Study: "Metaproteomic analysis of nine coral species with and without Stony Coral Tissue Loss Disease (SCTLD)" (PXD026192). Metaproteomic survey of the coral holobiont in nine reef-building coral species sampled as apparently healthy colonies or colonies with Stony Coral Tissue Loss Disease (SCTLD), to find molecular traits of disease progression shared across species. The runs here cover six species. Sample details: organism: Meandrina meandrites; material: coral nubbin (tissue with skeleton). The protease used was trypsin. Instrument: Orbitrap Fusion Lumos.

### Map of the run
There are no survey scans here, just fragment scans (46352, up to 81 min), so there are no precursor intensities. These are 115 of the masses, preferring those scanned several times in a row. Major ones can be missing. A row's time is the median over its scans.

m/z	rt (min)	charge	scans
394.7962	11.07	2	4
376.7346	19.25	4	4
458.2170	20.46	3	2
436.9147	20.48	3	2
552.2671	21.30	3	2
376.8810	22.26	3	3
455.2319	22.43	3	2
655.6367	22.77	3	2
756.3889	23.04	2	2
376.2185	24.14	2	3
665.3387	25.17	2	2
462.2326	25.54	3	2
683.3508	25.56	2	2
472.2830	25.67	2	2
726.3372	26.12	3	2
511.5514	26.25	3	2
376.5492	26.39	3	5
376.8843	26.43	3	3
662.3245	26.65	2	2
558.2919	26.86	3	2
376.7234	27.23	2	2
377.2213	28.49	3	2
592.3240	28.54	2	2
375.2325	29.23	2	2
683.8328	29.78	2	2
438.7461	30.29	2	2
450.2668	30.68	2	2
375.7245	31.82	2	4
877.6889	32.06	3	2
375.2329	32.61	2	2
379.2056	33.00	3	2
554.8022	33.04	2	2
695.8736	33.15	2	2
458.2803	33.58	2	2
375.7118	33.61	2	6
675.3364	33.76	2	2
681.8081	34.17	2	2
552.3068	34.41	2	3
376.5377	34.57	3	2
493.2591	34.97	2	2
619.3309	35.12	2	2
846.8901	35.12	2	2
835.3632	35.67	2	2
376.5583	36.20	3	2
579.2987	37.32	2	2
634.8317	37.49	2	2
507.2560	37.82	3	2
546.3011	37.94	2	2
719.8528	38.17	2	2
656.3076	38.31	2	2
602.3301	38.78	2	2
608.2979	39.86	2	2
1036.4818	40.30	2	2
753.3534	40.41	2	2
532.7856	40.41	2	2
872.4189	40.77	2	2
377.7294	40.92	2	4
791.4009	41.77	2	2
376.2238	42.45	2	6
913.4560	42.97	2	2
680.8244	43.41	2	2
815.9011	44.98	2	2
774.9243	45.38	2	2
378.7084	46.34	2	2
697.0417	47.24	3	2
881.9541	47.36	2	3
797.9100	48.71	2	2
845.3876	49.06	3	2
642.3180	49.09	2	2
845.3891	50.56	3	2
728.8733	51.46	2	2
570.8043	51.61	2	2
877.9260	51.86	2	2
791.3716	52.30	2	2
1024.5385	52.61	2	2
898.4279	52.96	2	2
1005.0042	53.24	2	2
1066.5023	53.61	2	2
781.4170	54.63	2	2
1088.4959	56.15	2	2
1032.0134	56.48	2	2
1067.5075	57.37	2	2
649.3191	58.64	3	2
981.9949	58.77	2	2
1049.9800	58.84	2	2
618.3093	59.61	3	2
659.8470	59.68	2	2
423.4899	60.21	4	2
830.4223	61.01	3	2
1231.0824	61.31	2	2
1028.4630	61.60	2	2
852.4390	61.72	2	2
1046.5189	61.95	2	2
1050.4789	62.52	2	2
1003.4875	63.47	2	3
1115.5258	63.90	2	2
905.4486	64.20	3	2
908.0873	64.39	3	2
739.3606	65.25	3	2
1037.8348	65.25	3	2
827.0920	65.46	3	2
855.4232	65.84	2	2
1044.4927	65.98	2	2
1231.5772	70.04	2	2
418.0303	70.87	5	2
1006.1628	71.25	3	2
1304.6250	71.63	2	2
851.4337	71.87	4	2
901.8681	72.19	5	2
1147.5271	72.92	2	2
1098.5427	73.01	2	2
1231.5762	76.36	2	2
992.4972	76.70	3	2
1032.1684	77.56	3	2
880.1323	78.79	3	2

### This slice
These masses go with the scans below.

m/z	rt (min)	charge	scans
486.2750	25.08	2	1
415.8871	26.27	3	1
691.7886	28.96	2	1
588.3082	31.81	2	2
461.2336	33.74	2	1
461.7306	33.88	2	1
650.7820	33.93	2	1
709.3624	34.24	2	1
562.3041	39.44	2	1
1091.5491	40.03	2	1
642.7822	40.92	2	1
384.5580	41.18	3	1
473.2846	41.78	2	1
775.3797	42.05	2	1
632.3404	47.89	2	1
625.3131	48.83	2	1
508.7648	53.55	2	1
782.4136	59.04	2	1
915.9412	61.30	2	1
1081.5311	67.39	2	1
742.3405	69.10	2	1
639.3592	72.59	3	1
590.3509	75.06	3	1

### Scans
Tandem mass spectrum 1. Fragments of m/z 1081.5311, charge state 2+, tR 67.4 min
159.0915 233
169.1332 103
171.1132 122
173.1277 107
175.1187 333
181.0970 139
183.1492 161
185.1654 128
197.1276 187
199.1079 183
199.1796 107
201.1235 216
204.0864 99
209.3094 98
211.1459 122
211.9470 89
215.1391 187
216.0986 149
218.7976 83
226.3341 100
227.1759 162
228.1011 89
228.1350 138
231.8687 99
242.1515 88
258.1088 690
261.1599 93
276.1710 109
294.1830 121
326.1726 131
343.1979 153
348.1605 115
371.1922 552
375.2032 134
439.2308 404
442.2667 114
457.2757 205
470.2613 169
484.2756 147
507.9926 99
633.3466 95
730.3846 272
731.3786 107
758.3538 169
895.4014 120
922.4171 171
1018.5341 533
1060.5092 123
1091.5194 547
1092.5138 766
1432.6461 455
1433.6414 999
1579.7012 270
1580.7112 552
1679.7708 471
Match: GAEIIVFPEDGIYGFDYTR, 0.99
Assignments:
- y1, 175.1187
- y2, 276.1710
- y3, 439.2308
- y6, 758.3538
- y9, 1091.5194
- y12, 1432.6461
- y13, 1579.7012
- b3, 258.1088
- b4, 371.1922
- b5, 484.2756
- a4, 343.1979

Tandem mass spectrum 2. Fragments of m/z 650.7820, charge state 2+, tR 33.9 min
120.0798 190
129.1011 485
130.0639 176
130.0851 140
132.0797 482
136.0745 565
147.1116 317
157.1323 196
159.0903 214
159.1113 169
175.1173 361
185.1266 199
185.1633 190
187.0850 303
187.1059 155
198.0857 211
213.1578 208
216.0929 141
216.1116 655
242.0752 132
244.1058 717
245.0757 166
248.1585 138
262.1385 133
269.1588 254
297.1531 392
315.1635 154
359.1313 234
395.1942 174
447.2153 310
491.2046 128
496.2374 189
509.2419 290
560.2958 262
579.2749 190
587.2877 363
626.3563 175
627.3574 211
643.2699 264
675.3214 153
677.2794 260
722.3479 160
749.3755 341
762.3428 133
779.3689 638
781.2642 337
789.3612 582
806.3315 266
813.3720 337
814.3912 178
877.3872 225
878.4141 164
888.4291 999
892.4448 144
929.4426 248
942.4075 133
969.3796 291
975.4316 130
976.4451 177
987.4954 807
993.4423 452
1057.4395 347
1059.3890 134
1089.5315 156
Match: LAM[+15.9949]YEWNDDK, 0.85 / IAM[+15.9949]YEWNDDK, 0.15
Leucine and isoleucine cannot be told apart here.
Assignments (best match):
- y1, 147.1116
- y2, 262.1385
- y4, 491.2046
- y5, 677.2794
- y6, 806.3315
- y7, 969.3796
- b2, 185.1266
- y1-H2O, 129.1011
- y1-NH3, 130.0851
- a2, 157.1323
- immonium Y, 136.0745
- immonium W, 159.0903
Looks chimeric with: GASVVVNDLGGDAK [z=2] - b4 315.1635, y5 447.2153, y6 560.2958, y7 675.3214, y8 789.3612, y9 888.4291, y10 987.4954

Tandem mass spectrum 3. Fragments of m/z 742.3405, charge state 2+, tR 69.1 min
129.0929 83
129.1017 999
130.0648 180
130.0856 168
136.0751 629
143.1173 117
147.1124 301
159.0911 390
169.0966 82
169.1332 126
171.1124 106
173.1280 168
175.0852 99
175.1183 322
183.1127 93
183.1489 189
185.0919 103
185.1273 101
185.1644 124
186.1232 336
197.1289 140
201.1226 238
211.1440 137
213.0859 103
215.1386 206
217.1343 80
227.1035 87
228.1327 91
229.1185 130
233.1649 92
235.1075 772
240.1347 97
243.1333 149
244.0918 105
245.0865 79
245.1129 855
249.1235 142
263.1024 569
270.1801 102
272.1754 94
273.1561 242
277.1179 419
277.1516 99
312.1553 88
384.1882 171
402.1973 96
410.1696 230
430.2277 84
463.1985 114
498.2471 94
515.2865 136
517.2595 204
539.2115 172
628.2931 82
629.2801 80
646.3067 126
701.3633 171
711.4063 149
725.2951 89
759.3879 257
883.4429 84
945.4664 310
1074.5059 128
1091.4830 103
Match: DFFEWLESGKPE, 0.99
Assignments:
- y2, 245.1129
- y4, 430.2277
- y5, 517.2595
- y6, 646.3067
- y7, 759.3879
- y8, 945.4664
- y9, 1074.5059
- b2, 263.1024
- b3, 410.1696
- b4, 539.2115
- b5, 725.2951
- y2-H2O, 227.1035
- y6-H2O, 628.2931
- y6-NH3, 629.2801
- a2, 235.1075
- int. SGK, 273.1561
- int. ESGK, 402.1973
- int. FEW, 463.1985
- immonium W, 159.0911

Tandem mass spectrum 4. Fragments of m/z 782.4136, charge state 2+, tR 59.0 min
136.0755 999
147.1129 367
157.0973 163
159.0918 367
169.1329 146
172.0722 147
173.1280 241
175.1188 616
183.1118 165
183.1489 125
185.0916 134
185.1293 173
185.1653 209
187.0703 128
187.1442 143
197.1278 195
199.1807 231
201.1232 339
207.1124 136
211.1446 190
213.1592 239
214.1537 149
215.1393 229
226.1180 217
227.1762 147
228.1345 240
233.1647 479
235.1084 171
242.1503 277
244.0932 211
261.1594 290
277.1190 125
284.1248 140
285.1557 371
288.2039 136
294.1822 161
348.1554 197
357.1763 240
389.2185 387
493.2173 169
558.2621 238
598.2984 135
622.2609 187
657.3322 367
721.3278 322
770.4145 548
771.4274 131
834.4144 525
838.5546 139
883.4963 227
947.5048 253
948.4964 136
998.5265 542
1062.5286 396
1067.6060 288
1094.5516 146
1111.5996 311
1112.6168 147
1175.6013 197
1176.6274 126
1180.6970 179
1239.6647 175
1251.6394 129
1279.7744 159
Match: FLQLDILVENM[+15.9949]GR, 0.99
Assignments:
- y1, 175.1188
- y4, 493.2173
- y5, 622.2609
- y6, 721.3278
- y7, 834.4144
- y8, 947.5048
- y9, 1062.5286
- y10, 1175.6013
- b2, 261.1594
- b3, 389.2185
- y5-CH4SO, 558.2621
- y6-CH4SO, 657.3322
- y7-CH4SO, 770.4145
- y8-CH4SO, 883.4963
- y9-CH4SO, 998.5265
- y11-CH4SO, 1239.6647
- a2, 233.1647
- int. QLD, 357.1763

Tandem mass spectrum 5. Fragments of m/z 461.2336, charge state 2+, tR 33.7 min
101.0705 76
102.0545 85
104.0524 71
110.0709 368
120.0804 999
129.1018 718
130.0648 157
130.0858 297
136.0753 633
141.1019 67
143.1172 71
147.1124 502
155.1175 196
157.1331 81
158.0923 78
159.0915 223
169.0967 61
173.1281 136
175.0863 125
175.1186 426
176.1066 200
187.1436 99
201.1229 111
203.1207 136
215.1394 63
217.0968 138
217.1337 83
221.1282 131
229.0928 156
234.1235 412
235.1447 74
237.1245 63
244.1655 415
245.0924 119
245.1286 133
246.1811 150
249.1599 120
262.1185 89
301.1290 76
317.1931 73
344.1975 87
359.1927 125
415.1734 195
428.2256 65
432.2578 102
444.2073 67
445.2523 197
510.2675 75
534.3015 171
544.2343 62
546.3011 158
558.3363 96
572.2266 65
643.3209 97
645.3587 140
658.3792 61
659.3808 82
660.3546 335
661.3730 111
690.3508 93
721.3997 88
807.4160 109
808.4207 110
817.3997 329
Match: NFNNWVK, 0.99
Assignments:
- y1, 147.1124
- y2, 246.1811
- y3, 432.2578
- y4, 546.3011
- y5, 660.3546
- y6, 807.4160
- b2, 262.1185
- y1-H2O, 129.1018
- y1-NH3, 130.0858
- y5-NH3, 643.3209
- b2-NH3, 245.0924
- a2, 234.1235
- int. NNW, 415.1734
- immonium F, 120.0804
- immonium W, 159.0915
- y6 M+1, 808.4207

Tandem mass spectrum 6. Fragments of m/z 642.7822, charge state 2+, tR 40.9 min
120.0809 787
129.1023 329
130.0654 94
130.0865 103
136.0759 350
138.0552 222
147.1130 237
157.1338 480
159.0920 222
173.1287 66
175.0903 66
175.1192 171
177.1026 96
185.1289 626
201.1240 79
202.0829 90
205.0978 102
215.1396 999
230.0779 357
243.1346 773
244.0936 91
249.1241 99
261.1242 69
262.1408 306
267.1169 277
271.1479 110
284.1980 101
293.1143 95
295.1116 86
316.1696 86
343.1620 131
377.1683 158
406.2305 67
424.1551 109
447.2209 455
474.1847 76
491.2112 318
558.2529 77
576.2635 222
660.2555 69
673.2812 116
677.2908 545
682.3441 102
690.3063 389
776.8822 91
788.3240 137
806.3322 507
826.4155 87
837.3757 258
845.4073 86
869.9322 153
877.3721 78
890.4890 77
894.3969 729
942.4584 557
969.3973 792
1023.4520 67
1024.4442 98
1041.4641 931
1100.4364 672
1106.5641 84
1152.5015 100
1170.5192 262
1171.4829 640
Against scan 2, the neutral mass is about 16.00 Da lighter. Shared peaks include that scan's b2, y1, y2, y4, y5, y6 and y7.
Match: LAMYEWNDDK, 0.85 / IAMYEWNDDK, 0.15
Leucine and isoleucine cannot be told apart here.
Assignments (best match):
- y1, 147.1130
- y2, 262.1408
- y3, 377.1683
- y4, 491.2112
- y5, 677.2908
- y6, 806.3322
- y7, 969.3973
- y8, 1100.4364
- y9, 1171.4829
- b2, 185.1289
- b3, 316.1696
- y1-H2O, 129.1023
- y1-NH3, 130.0865
- y4-NH3, 474.1847
- y6-H2O, 788.3240
- a2, 157.1338
- int. MYE, 424.1551
- immonium Y, 136.0759
- immonium W, 159.0920
Looks chimeric with: NDIPYFETSAK [z=2] - b2 230.0779, b3 343.1620, y4 406.2305, y6 682.3441, y7 845.4073, y8 942.4584

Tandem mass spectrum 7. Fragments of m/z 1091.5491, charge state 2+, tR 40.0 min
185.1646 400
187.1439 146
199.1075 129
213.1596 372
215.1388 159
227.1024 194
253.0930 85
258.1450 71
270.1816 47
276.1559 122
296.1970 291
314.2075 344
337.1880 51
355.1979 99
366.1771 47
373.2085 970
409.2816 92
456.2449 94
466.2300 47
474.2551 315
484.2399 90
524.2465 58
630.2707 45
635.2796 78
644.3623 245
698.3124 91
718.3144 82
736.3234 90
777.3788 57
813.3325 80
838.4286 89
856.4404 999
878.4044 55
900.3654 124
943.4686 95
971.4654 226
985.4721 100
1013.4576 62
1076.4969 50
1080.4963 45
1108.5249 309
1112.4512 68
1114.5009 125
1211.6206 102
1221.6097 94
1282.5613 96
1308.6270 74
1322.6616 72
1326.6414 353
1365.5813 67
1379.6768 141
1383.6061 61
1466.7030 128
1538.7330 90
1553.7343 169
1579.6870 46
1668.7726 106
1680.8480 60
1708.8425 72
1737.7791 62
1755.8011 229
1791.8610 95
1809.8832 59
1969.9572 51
Match: unknown

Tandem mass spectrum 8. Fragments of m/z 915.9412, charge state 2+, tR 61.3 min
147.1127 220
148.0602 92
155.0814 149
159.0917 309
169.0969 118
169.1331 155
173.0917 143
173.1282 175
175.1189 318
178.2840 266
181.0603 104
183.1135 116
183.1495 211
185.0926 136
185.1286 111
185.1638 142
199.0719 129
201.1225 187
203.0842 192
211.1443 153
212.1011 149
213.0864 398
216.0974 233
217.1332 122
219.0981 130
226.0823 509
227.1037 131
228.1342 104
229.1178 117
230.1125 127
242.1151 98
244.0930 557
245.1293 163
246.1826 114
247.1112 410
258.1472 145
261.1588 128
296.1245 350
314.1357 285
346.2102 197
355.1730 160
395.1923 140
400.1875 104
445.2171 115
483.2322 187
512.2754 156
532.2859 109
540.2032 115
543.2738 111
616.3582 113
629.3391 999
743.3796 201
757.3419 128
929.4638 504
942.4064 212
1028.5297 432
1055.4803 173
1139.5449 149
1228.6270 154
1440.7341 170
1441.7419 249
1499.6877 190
Match: ENFPDTVVWNPWAQK, 0.90
Assignments:
- y1, 147.1127
- y3, 346.2102
- y4, 532.2859
- y5, 629.3391
- y6, 743.3796
- y7, 929.4638
- y8, 1028.5297
- y12, 1440.7341
- b2, 244.0930
- y2-NH3, 258.1472
- b2-H2O, 226.0823
- a2, 216.0974
- int. PDT-H2O, 296.1245
- int. PDT, 314.1357
- int. PWA, 355.1730
- int. PWAQ, 483.2322
- immonium W, 159.0917
- y12 M+1, 1441.7419

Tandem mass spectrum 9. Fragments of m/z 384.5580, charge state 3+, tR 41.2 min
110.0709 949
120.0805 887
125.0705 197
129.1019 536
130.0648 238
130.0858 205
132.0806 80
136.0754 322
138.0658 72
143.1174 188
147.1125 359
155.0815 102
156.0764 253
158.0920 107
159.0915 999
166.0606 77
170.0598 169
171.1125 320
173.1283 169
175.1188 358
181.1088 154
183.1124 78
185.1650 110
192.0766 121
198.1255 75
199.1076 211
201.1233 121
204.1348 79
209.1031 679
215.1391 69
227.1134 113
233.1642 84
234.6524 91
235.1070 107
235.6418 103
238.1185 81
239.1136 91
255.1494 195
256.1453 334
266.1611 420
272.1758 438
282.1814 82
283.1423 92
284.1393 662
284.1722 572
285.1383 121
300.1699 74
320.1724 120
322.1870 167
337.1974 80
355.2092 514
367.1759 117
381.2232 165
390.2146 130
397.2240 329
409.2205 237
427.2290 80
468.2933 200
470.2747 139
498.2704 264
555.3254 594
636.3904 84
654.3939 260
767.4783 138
Match: TPWIVSLAHK, 0.99
Assignments:
- y1, 147.1125
- y2, 284.1722
- y3, 355.2092
- y4, 468.2933
- y4^2, 234.6524
- y5, 555.3254
- y6, 654.3939
- y7, 767.4783
- b2, 199.1076
- b4, 498.2704
- y1-H2O, 129.1019
- y1-NH3, 130.0858
- y2-H2O, 266.1611
- y3-H2O, 337.1974
- b3-H2O, 367.1759
- a2, 171.1125
- a4, 470.2747
- int. LAH, 322.1870
- int. PWI, 397.2240
- int. SLAH, 409.2205
- immonium H, 110.0709
- immonium W, 159.0915

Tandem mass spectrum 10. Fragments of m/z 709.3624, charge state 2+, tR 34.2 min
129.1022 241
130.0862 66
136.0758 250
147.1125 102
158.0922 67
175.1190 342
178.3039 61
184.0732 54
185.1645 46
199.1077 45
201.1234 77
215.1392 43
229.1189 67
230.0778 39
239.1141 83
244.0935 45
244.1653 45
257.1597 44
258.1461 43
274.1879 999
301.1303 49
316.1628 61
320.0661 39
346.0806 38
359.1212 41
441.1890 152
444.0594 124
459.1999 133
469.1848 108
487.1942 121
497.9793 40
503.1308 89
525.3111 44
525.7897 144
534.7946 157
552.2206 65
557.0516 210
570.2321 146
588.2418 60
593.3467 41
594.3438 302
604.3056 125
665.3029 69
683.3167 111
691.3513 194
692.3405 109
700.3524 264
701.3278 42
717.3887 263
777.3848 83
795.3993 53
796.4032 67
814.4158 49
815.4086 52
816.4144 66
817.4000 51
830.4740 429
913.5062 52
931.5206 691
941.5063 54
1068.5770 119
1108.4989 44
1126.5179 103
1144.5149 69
Match: EGYHTLLNTDVR, 0.90
Assignments:
- y1, 175.1190
- y2, 274.1879
- y5, 604.3056
- y6, 717.3887
- y7, 830.4740
- y8, 931.5206
- y9, 1068.5770
- y9^2, 534.7946
- b4, 487.1942
- b5, 588.2418
- b6, 701.3278
- b7, 814.4158
- y1-NH3, 158.0922
- y2-NH3, 257.1597
- y8-H2O, 913.5062
- y9-H2O^2, 525.7897
- b4-H2O, 469.1848
- b5-H2O, 570.2321
- b6-H2O, 683.3167
- b7-H2O, 796.4032
- b10-H2O, 1126.5179
- a4, 459.1999
- precursor-H2O^2, 700.3524
- int. TL, 215.1392
- int. HT, 239.1141
- int. YH, 301.1303
- immonium Y, 136.0758

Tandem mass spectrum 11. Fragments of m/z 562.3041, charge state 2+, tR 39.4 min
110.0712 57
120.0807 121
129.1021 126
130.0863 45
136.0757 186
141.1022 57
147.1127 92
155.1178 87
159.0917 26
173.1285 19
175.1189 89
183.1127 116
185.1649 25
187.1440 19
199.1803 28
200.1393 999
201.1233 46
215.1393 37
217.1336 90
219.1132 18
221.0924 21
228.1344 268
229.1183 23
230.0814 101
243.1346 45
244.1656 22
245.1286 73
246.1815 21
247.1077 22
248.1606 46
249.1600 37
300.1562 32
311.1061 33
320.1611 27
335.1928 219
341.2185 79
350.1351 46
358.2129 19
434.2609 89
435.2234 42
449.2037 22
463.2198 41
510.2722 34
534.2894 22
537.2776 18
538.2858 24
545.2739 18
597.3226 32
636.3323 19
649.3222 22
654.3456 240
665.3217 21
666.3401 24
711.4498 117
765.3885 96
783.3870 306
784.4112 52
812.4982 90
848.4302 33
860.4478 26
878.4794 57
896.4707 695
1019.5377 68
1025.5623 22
Match: NILEGYVSTK, 0.99
Assignments:
- y1, 147.1127
- y2, 248.1606
- y3, 335.1928
- y4, 434.2609
- y5, 597.3226
- y6, 654.3456
- y7, 783.3870
- y8, 896.4707
- b2, 228.1344
- b3, 341.2185
- y1-H2O, 129.1021
- y1-NH3, 130.0863
- y6-H2O, 636.3323
- a2, 200.1393
- int. LE-CO, 215.1393
- int. GY, 221.0924
- int. LE, 243.1346
- int. LEG, 300.1562
- int. GYV, 320.1611
- int. EGY, 350.1351
- int. EGYV, 449.2037
- int. LEGY, 463.2198
- immonium Y, 136.0757

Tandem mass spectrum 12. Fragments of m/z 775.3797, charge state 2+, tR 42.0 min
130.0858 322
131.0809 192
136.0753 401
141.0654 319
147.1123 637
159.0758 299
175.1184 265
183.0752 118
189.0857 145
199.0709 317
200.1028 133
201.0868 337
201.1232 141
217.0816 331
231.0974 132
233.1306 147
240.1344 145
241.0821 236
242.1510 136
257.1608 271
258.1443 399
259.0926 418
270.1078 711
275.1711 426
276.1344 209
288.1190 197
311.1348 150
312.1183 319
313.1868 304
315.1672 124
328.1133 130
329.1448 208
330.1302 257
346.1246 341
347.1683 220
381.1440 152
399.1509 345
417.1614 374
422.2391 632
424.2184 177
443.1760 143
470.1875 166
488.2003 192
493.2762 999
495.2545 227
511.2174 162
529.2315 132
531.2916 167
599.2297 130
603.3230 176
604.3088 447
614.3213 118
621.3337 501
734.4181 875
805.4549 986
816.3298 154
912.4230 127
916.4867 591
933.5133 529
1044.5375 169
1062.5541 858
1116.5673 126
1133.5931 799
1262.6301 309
Match: ASEEAEQALQAFQK, 0.99
Assignments:
- y1, 147.1123
- y2, 275.1711
- y3, 422.2391
- y4, 493.2762
- y5, 621.3337
- y6, 734.4181
- y7, 805.4549
- y8, 933.5133
- y9, 1062.5541
- y10, 1133.5931
- y11, 1262.6301
- b2, 159.0758
- b3, 288.1190
- b4, 417.1614
- b5, 488.2003
- b8, 816.3298
- y1-NH3, 130.0858
- y2-H2O, 257.1608
- y2-NH3, 258.1443
- y5-NH3, 604.3088
- y8-NH3, 916.4867
- y9-H2O, 1044.5375
- y10-NH3, 1116.5673
- b2-H2O, 141.0654
- b3-H2O, 270.1078
- b4-H2O, 399.1509
- b5-H2O, 470.1875
- b6-H2O, 599.2297
- a2, 131.0809
- int. EA-H2O, 183.0752
- int. SE-CO, 189.0857
- int. SE-H2O, 199.0709
- int. QA, 200.1028
- int. EA, 201.0868
- int. SE, 217.0816
- int. EE-CO, 231.0974
- int. EE-H2O, 241.0821
- int. LQ, 242.1510
- int. EE, 259.0926
- int. FQ, 276.1344
- int. AEQ-H2O, 311.1348
- int. EEA-H2O, 312.1183
- int. QAL, 313.1868
- int. SEE-H2O, 328.1133
- int. AEQ, 329.1448
- int. EEA, 330.1302
- int. SEE, 346.1246
- int. QAF, 347.1683

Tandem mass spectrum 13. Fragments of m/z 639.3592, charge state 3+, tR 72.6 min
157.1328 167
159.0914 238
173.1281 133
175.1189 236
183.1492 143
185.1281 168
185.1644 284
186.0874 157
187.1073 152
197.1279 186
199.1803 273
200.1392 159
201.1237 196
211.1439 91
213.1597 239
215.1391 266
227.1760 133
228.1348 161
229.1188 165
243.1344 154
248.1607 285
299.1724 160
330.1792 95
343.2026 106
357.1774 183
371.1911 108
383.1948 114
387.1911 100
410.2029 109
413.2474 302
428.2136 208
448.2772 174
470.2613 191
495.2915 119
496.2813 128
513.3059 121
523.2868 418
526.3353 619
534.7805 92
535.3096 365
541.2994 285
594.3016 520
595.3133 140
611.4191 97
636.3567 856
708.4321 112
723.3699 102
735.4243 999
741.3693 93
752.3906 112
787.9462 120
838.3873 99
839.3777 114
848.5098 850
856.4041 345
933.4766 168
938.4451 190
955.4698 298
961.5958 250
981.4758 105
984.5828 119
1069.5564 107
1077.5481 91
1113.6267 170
Match: ELANIAEDVIIVTSSLTK, 0.99
Assignments:
- y2, 248.1607
- y4, 448.2772
- y5, 535.3096
- y6, 636.3567
- y7, 735.4243
- y8, 848.5098
- y9, 961.5958
- b2, 243.1344
- b4, 428.2136
- b5, 541.2994
- b8, 856.4041
- b9, 955.4698
- b4-H2O, 410.2029
- b5-H2O, 523.2868
- b6-NH3, 595.3133
- b7-H2O, 723.3699
- b8-H2O, 838.3873
- b8-NH3, 839.3777
- b9-NH3, 938.4451
- a2, 215.1391
- a5, 513.3059
- int. LA-CO, 157.1328
- int. VT-CO, 173.1281
- int. LA, 185.1281
- int. VI-CO, 185.1644
- int. AN, 186.0874
- int. II-CO, 199.1803
- int. NI-CO, 200.1392
- int. VT, 201.1237
- int. VI, 213.1597
- int. II, 227.1760
- int. NI, 228.1348
- int. LAN, 299.1724

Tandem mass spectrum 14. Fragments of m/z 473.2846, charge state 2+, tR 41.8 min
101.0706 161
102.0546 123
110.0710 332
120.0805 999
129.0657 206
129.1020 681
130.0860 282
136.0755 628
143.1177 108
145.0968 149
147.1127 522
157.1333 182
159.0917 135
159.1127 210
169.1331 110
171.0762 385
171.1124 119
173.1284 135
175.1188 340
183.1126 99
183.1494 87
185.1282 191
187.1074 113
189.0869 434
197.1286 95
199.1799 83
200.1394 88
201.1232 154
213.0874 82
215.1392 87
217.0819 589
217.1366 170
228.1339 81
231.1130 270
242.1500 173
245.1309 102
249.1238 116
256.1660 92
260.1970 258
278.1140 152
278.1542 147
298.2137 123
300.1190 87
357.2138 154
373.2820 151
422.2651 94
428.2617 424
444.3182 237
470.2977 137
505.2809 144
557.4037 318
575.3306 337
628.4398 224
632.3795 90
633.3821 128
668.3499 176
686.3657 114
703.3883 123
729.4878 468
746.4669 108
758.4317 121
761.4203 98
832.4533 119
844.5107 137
Match: TDTALALLK, 0.99
Assignments:
- y1, 147.1127
- y2, 260.1970
- y3, 373.2820
- y4, 444.3182
- y5, 557.4037
- y6, 628.4398
- y7, 729.4878
- y8, 844.5107
- b2, 217.0819
- b7, 686.3657
- y1-H2O, 129.1020
- y1-NH3, 130.0860
- b3-H2O, 300.1190
- a2, 189.0869
- int. ALA, 256.1660
- int. LAL, 298.2137
- int. TALA, 357.2138

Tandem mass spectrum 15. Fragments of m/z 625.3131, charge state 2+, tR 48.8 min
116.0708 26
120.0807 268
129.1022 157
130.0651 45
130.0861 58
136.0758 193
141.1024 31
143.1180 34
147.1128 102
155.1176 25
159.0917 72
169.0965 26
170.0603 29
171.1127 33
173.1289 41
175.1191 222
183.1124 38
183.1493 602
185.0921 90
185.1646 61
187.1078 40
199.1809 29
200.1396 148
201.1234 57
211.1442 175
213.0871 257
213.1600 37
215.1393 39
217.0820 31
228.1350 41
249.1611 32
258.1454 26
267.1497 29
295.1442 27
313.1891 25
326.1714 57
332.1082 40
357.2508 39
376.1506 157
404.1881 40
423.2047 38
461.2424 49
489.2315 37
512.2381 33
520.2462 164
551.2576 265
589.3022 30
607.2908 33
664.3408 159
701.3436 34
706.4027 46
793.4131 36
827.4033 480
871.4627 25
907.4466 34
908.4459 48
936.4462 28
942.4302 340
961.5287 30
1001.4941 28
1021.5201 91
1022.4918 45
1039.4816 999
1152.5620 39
Match: PLPDYLFNDR, 0.99
Assignments:
- y1, 175.1191
- y3, 404.1881
- y4, 551.2576
- y5, 664.3408
- y6, 827.4033
- y7, 942.4302
- y8, 1039.4816
- y8^2, 520.2462
- y9, 1152.5620
- b2, 211.1442
- a2, 183.1493
- int. PD-CO, 185.0921
- int. PD, 213.0871
- int. LPD, 326.1714
- int. PDY, 376.1506
- int. LPDY, 489.2315
- immonium F, 120.0807
- immonium Y, 136.0758

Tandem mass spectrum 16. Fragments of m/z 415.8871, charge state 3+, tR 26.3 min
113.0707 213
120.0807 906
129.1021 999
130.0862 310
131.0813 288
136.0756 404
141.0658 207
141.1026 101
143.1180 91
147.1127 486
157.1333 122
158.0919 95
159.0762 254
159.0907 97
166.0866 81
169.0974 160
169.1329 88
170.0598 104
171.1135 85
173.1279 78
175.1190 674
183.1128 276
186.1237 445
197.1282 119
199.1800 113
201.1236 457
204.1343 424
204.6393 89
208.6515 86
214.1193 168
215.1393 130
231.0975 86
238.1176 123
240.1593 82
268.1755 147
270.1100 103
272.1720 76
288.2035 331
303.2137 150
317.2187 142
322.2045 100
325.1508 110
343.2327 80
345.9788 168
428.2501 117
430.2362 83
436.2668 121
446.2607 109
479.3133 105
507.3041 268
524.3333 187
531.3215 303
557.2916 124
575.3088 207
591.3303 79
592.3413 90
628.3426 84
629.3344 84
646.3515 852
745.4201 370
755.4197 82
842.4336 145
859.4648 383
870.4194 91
Match: GTEVNVDDIKR, 0.99
Assignments:
- y1, 175.1190
- y2, 303.2137
- y3^2, 208.6515
- y4, 531.3215
- y5, 646.3515
- y6, 745.4201
- y7, 859.4648
- y7^2, 430.2362
- b2, 159.0762
- y1-NH3, 158.0919
- y5-H2O, 628.3426
- y7-NH3, 842.4336
- b2-H2O, 141.0658
- b3-H2O, 270.1100
- a2, 131.0813

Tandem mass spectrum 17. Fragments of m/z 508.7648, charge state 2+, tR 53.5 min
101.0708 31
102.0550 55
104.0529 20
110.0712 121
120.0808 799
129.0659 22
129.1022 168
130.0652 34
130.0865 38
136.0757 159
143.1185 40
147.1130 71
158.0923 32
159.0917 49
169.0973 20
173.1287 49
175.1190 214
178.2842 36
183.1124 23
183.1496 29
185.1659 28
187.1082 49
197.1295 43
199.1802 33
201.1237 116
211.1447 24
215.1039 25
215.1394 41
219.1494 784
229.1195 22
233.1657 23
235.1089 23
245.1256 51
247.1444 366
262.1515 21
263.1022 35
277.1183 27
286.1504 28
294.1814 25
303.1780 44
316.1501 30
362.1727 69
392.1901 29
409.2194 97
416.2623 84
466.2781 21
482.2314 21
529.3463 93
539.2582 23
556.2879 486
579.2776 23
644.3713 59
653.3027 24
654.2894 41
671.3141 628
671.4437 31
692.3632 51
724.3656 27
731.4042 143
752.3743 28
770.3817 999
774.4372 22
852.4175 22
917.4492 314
Match: VFVDFFSR, 0.99
Assignments:
- y1, 175.1190
- y2, 262.1515
- y3, 409.2194
- y4, 556.2879
- y5, 671.3141
- y6, 770.3817
- y7, 917.4492
- b2, 247.1444
- y1-NH3, 158.0923
- y2-NH3, 245.1256
- y3-NH3, 392.1901
- y4-NH3, 539.2582
- y5-H2O, 653.3027
- y5-NH3, 654.2894
- y6-H2O, 752.3743
- a2, 219.1494
- int. VD-CO, 187.1082
- int. VD, 215.1039
- int. FS, 235.1089
- int. DF, 263.1022
- int. FVD, 362.1727
- immonium F, 120.0808

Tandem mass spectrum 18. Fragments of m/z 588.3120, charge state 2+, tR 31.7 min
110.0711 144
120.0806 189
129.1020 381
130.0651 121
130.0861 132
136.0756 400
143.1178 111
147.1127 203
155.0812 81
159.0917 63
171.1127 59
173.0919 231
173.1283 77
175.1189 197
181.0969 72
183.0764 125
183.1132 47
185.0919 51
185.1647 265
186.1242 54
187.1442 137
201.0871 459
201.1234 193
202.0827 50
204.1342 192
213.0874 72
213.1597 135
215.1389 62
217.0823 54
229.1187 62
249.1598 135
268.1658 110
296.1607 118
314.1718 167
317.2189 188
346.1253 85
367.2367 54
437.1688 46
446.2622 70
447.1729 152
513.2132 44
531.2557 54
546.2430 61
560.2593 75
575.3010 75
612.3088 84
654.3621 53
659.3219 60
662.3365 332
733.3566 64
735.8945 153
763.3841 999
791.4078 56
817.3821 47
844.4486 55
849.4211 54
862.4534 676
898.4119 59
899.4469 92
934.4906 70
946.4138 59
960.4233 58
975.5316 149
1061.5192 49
Match: EAIVTSEEIGK, 0.99
Assignments:
- y1, 147.1127
- y2, 204.1342
- y3, 317.2189
- y4, 446.2622
- y5, 575.3010
- y6, 662.3365
- y7, 763.3841
- y8, 862.4534
- y9, 975.5316
- b2, 201.0871
- b3, 314.1718
- y1-H2O, 129.1020
- y1-NH3, 130.0861
- y2-H2O, 186.1242
- y8-H2O, 844.4486
- b2-H2O, 183.0764
- b3-H2O, 296.1607
- a2, 173.0919
- int. IG-CO, 143.1178
- int. IG, 171.1127
- int. VT-CO, 173.1283
- int. VT-H2O, 183.1132
- int. IV-CO, 185.1647
- int. VT, 201.1234
- int. IV, 213.1597
- int. SE, 217.0823
- int. SEE, 346.1253
- int. TSEE, 447.1729

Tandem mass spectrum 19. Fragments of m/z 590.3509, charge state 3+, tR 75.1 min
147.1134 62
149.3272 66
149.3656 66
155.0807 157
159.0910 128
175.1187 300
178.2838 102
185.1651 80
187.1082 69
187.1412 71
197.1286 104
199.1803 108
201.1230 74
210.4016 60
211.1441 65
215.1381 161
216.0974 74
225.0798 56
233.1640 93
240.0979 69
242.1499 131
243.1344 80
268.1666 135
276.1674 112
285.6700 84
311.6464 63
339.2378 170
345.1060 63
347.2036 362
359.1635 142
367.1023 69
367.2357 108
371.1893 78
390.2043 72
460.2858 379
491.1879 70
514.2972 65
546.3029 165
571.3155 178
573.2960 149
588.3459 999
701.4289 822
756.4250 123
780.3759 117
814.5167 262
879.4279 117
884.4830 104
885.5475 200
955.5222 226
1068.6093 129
Match: GPLVFLEQALIQLATR, 0.99
Assignments:
- y1, 175.1187
- y2, 276.1674
- y3, 347.2036
- y4, 460.2858
- y5, 588.3459
- y6, 701.4289
- y7, 814.5167
- y8, 885.5475
- b2, 155.0807
- b3, 268.1666
- b4, 367.2357
- b5, 514.2972
- b7, 756.4250
- b8, 884.4830
- b9, 955.5222
- b10, 1068.6093
- y5-NH3, 571.3155
- y5-H2O^2, 285.6700
- a4, 339.2378
- int. PL, 211.1441
- int. LE-CO, 215.1381
- int. IQ, 242.1499
- int. LE, 243.1344
- int. LEQ, 371.1893
- int. FLE, 390.2043

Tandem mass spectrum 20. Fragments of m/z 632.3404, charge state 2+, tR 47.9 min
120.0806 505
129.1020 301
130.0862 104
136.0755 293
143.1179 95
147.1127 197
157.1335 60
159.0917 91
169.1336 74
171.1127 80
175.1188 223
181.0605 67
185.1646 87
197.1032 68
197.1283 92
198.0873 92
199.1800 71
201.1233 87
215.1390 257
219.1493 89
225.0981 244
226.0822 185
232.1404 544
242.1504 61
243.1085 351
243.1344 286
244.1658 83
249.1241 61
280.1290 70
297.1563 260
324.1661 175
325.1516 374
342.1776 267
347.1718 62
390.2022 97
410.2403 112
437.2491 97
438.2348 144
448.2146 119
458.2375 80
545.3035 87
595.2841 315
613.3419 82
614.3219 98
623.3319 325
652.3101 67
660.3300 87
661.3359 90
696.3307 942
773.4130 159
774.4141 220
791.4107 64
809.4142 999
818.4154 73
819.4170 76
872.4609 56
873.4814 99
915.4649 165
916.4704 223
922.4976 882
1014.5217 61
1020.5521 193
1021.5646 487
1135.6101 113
Match: QNVLLTFTDGR, 0.99
Assignments:
- y1, 175.1188
- y2, 232.1404
- y4, 448.2146
- y5, 595.2841
- y6, 696.3307
- y7, 809.4142
- y8, 922.4976
- y9, 1021.5646
- y10, 1135.6101
- b2, 243.1085
- b3, 342.1776
- y7-H2O, 791.4107
- b2-H2O, 225.0981
- b2-NH3, 226.0822
- b3-H2O, 324.1661
- b3-NH3, 325.1516
- b4-H2O, 437.2491
- b4-NH3, 438.2348
- b9-H2O, 1014.5217
- precursor-H2O^2, 623.3319
- int. LT-H2O, 197.1283
- int. LT, 215.1390
- int. TF, 249.1241
- immonium F, 120.0806
Looks chimeric with: LEFVLDNGNLK [z=2] - y1 147.1127, b2 243.1344, b3 390.2022, y5 545.3035, y6 660.3300, y7 773.4130

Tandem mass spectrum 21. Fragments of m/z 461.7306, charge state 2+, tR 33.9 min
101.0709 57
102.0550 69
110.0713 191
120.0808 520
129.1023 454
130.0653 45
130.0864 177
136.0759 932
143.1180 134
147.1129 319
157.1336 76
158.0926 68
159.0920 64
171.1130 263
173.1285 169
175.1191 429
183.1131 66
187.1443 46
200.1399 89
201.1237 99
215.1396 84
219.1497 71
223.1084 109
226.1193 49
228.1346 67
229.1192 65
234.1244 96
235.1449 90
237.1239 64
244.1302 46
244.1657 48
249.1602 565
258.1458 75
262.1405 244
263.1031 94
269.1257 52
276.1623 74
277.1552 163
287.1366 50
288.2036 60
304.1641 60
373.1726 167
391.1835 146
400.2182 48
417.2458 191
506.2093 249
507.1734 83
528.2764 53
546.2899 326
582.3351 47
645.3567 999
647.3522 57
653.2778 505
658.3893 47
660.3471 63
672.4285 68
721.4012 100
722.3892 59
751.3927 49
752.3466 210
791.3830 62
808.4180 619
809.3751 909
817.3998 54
Match: IGVFDEDK, 0.99
Assignments:
- y1, 147.1129
- y2, 262.1405
- y3, 391.1835
- y4, 506.2093
- y5, 653.2778
- y6, 752.3466
- y7, 809.3751
- b2, 171.1130
- b4, 417.2458
- y1-H2O, 129.1023
- y1-NH3, 130.0864
- y2-H2O, 244.1302
- y3-H2O, 373.1726
- a2, 143.1180
- int. GVF, 304.1641
- int. FDED, 507.1734
- immonium E, 102.0550
- immonium F, 120.0808

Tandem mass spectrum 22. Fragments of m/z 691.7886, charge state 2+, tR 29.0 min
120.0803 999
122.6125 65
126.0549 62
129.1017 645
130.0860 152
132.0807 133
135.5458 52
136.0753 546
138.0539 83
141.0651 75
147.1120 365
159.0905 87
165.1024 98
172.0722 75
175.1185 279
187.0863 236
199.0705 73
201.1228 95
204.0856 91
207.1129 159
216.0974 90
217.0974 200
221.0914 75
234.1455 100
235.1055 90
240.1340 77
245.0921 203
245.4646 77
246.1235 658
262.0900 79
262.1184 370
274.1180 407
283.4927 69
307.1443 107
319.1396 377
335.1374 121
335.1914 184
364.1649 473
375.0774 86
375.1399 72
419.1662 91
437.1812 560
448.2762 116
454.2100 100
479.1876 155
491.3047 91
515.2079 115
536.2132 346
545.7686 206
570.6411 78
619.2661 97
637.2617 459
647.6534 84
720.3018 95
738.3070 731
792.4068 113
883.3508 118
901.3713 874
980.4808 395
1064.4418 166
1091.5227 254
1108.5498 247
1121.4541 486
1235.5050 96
Match: FNGYYTTGDGC[+57.0215]K, 0.99
Assignments:
- y1, 147.1120
- y2, 307.1443
- y3, 364.1649
- y4, 479.1876
- y5, 536.2132
- y6, 637.2617
- y7, 738.3070
- y8, 901.3713
- y9, 1064.4418
- y10, 1121.4541
- y11, 1235.5050
- b2, 262.1184
- b3, 319.1396
- y1-H2O, 129.1017
- y1-NH3, 130.0860
- y7-H2O, 720.3018
- y8-H2O, 883.3508
- b2-NH3, 245.0921
- int. NG, 172.0722
- int. GY, 221.0914
- int. NGY, 335.1374
- immonium F, 120.0803
- immonium Y, 136.0753

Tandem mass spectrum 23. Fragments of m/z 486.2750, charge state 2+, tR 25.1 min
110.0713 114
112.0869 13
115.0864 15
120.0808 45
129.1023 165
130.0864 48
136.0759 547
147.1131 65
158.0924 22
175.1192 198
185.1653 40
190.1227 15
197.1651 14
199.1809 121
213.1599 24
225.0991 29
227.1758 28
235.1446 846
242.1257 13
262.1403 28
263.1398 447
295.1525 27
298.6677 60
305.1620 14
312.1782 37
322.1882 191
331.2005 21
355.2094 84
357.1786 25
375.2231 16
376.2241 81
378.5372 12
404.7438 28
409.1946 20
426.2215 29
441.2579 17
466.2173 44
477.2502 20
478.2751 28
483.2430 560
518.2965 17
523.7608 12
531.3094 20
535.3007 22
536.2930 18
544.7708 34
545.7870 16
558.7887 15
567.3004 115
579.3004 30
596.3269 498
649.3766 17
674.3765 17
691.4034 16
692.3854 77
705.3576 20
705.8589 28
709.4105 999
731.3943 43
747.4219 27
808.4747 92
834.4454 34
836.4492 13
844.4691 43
Match: YVLIGNHR, 0.99
Assignments:
- y1, 175.1192
- y2, 312.1782
- y3, 426.2215
- y4, 483.2430
- y4^2, 242.1257
- y5, 596.3269
- y5^2, 298.6677
- y6, 709.4105
- y6^2, 355.2094
- y7, 808.4747
- y7^2, 404.7438
- b2, 263.1398
- b3, 376.2241
- y1-NH3, 158.0924
- y2-NH3, 295.1525
- y3-NH3, 409.1946
- y4-NH3, 466.2173
- y5-NH3, 579.3004
- y6-NH3, 692.3854
- a2, 235.1446
- int. VL-CO, 185.1653
- int. LI-CO, 199.1809
- int. VL, 213.1599
- int. LI, 227.1758
- immonium H, 110.0713
- immonium R-NH3, 112.0869
- immonium Y, 136.0759

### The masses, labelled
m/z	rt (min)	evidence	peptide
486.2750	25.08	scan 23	YVLIGNHR
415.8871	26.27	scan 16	GTEVNVDDIKR
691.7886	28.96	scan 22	FNGYYTTGDGC[+57.0215]K
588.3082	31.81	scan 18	EAIVTSEEIGK
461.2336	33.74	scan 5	NFNNWVK
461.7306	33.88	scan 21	IGVFDEDK
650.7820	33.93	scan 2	LAM[+15.9949]YEWNDDK
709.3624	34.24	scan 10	EGYHTLLNTDVR
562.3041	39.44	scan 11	NILEGYVSTK
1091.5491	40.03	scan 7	not assigned
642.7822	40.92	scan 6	LAMYEWNDDK
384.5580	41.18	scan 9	TPWIVSLAHK
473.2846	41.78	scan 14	TDTALALLK
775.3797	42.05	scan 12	ASEEAEQALQAFQK
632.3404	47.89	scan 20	QNVLLTFTDGR
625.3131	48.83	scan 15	PLPDYLFNDR
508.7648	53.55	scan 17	VFVDFFSR
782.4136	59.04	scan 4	FLQLDILVENM[+15.9949]GR
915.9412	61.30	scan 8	ENFPDTVVWNPWAQK
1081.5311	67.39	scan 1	GAEIIVFPEDGIYGFDYTR
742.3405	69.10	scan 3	DFFEWLESGKPE
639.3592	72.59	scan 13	ELANIAEDVIIVTSSLTK
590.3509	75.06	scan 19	GPLVFLEQALIQLATR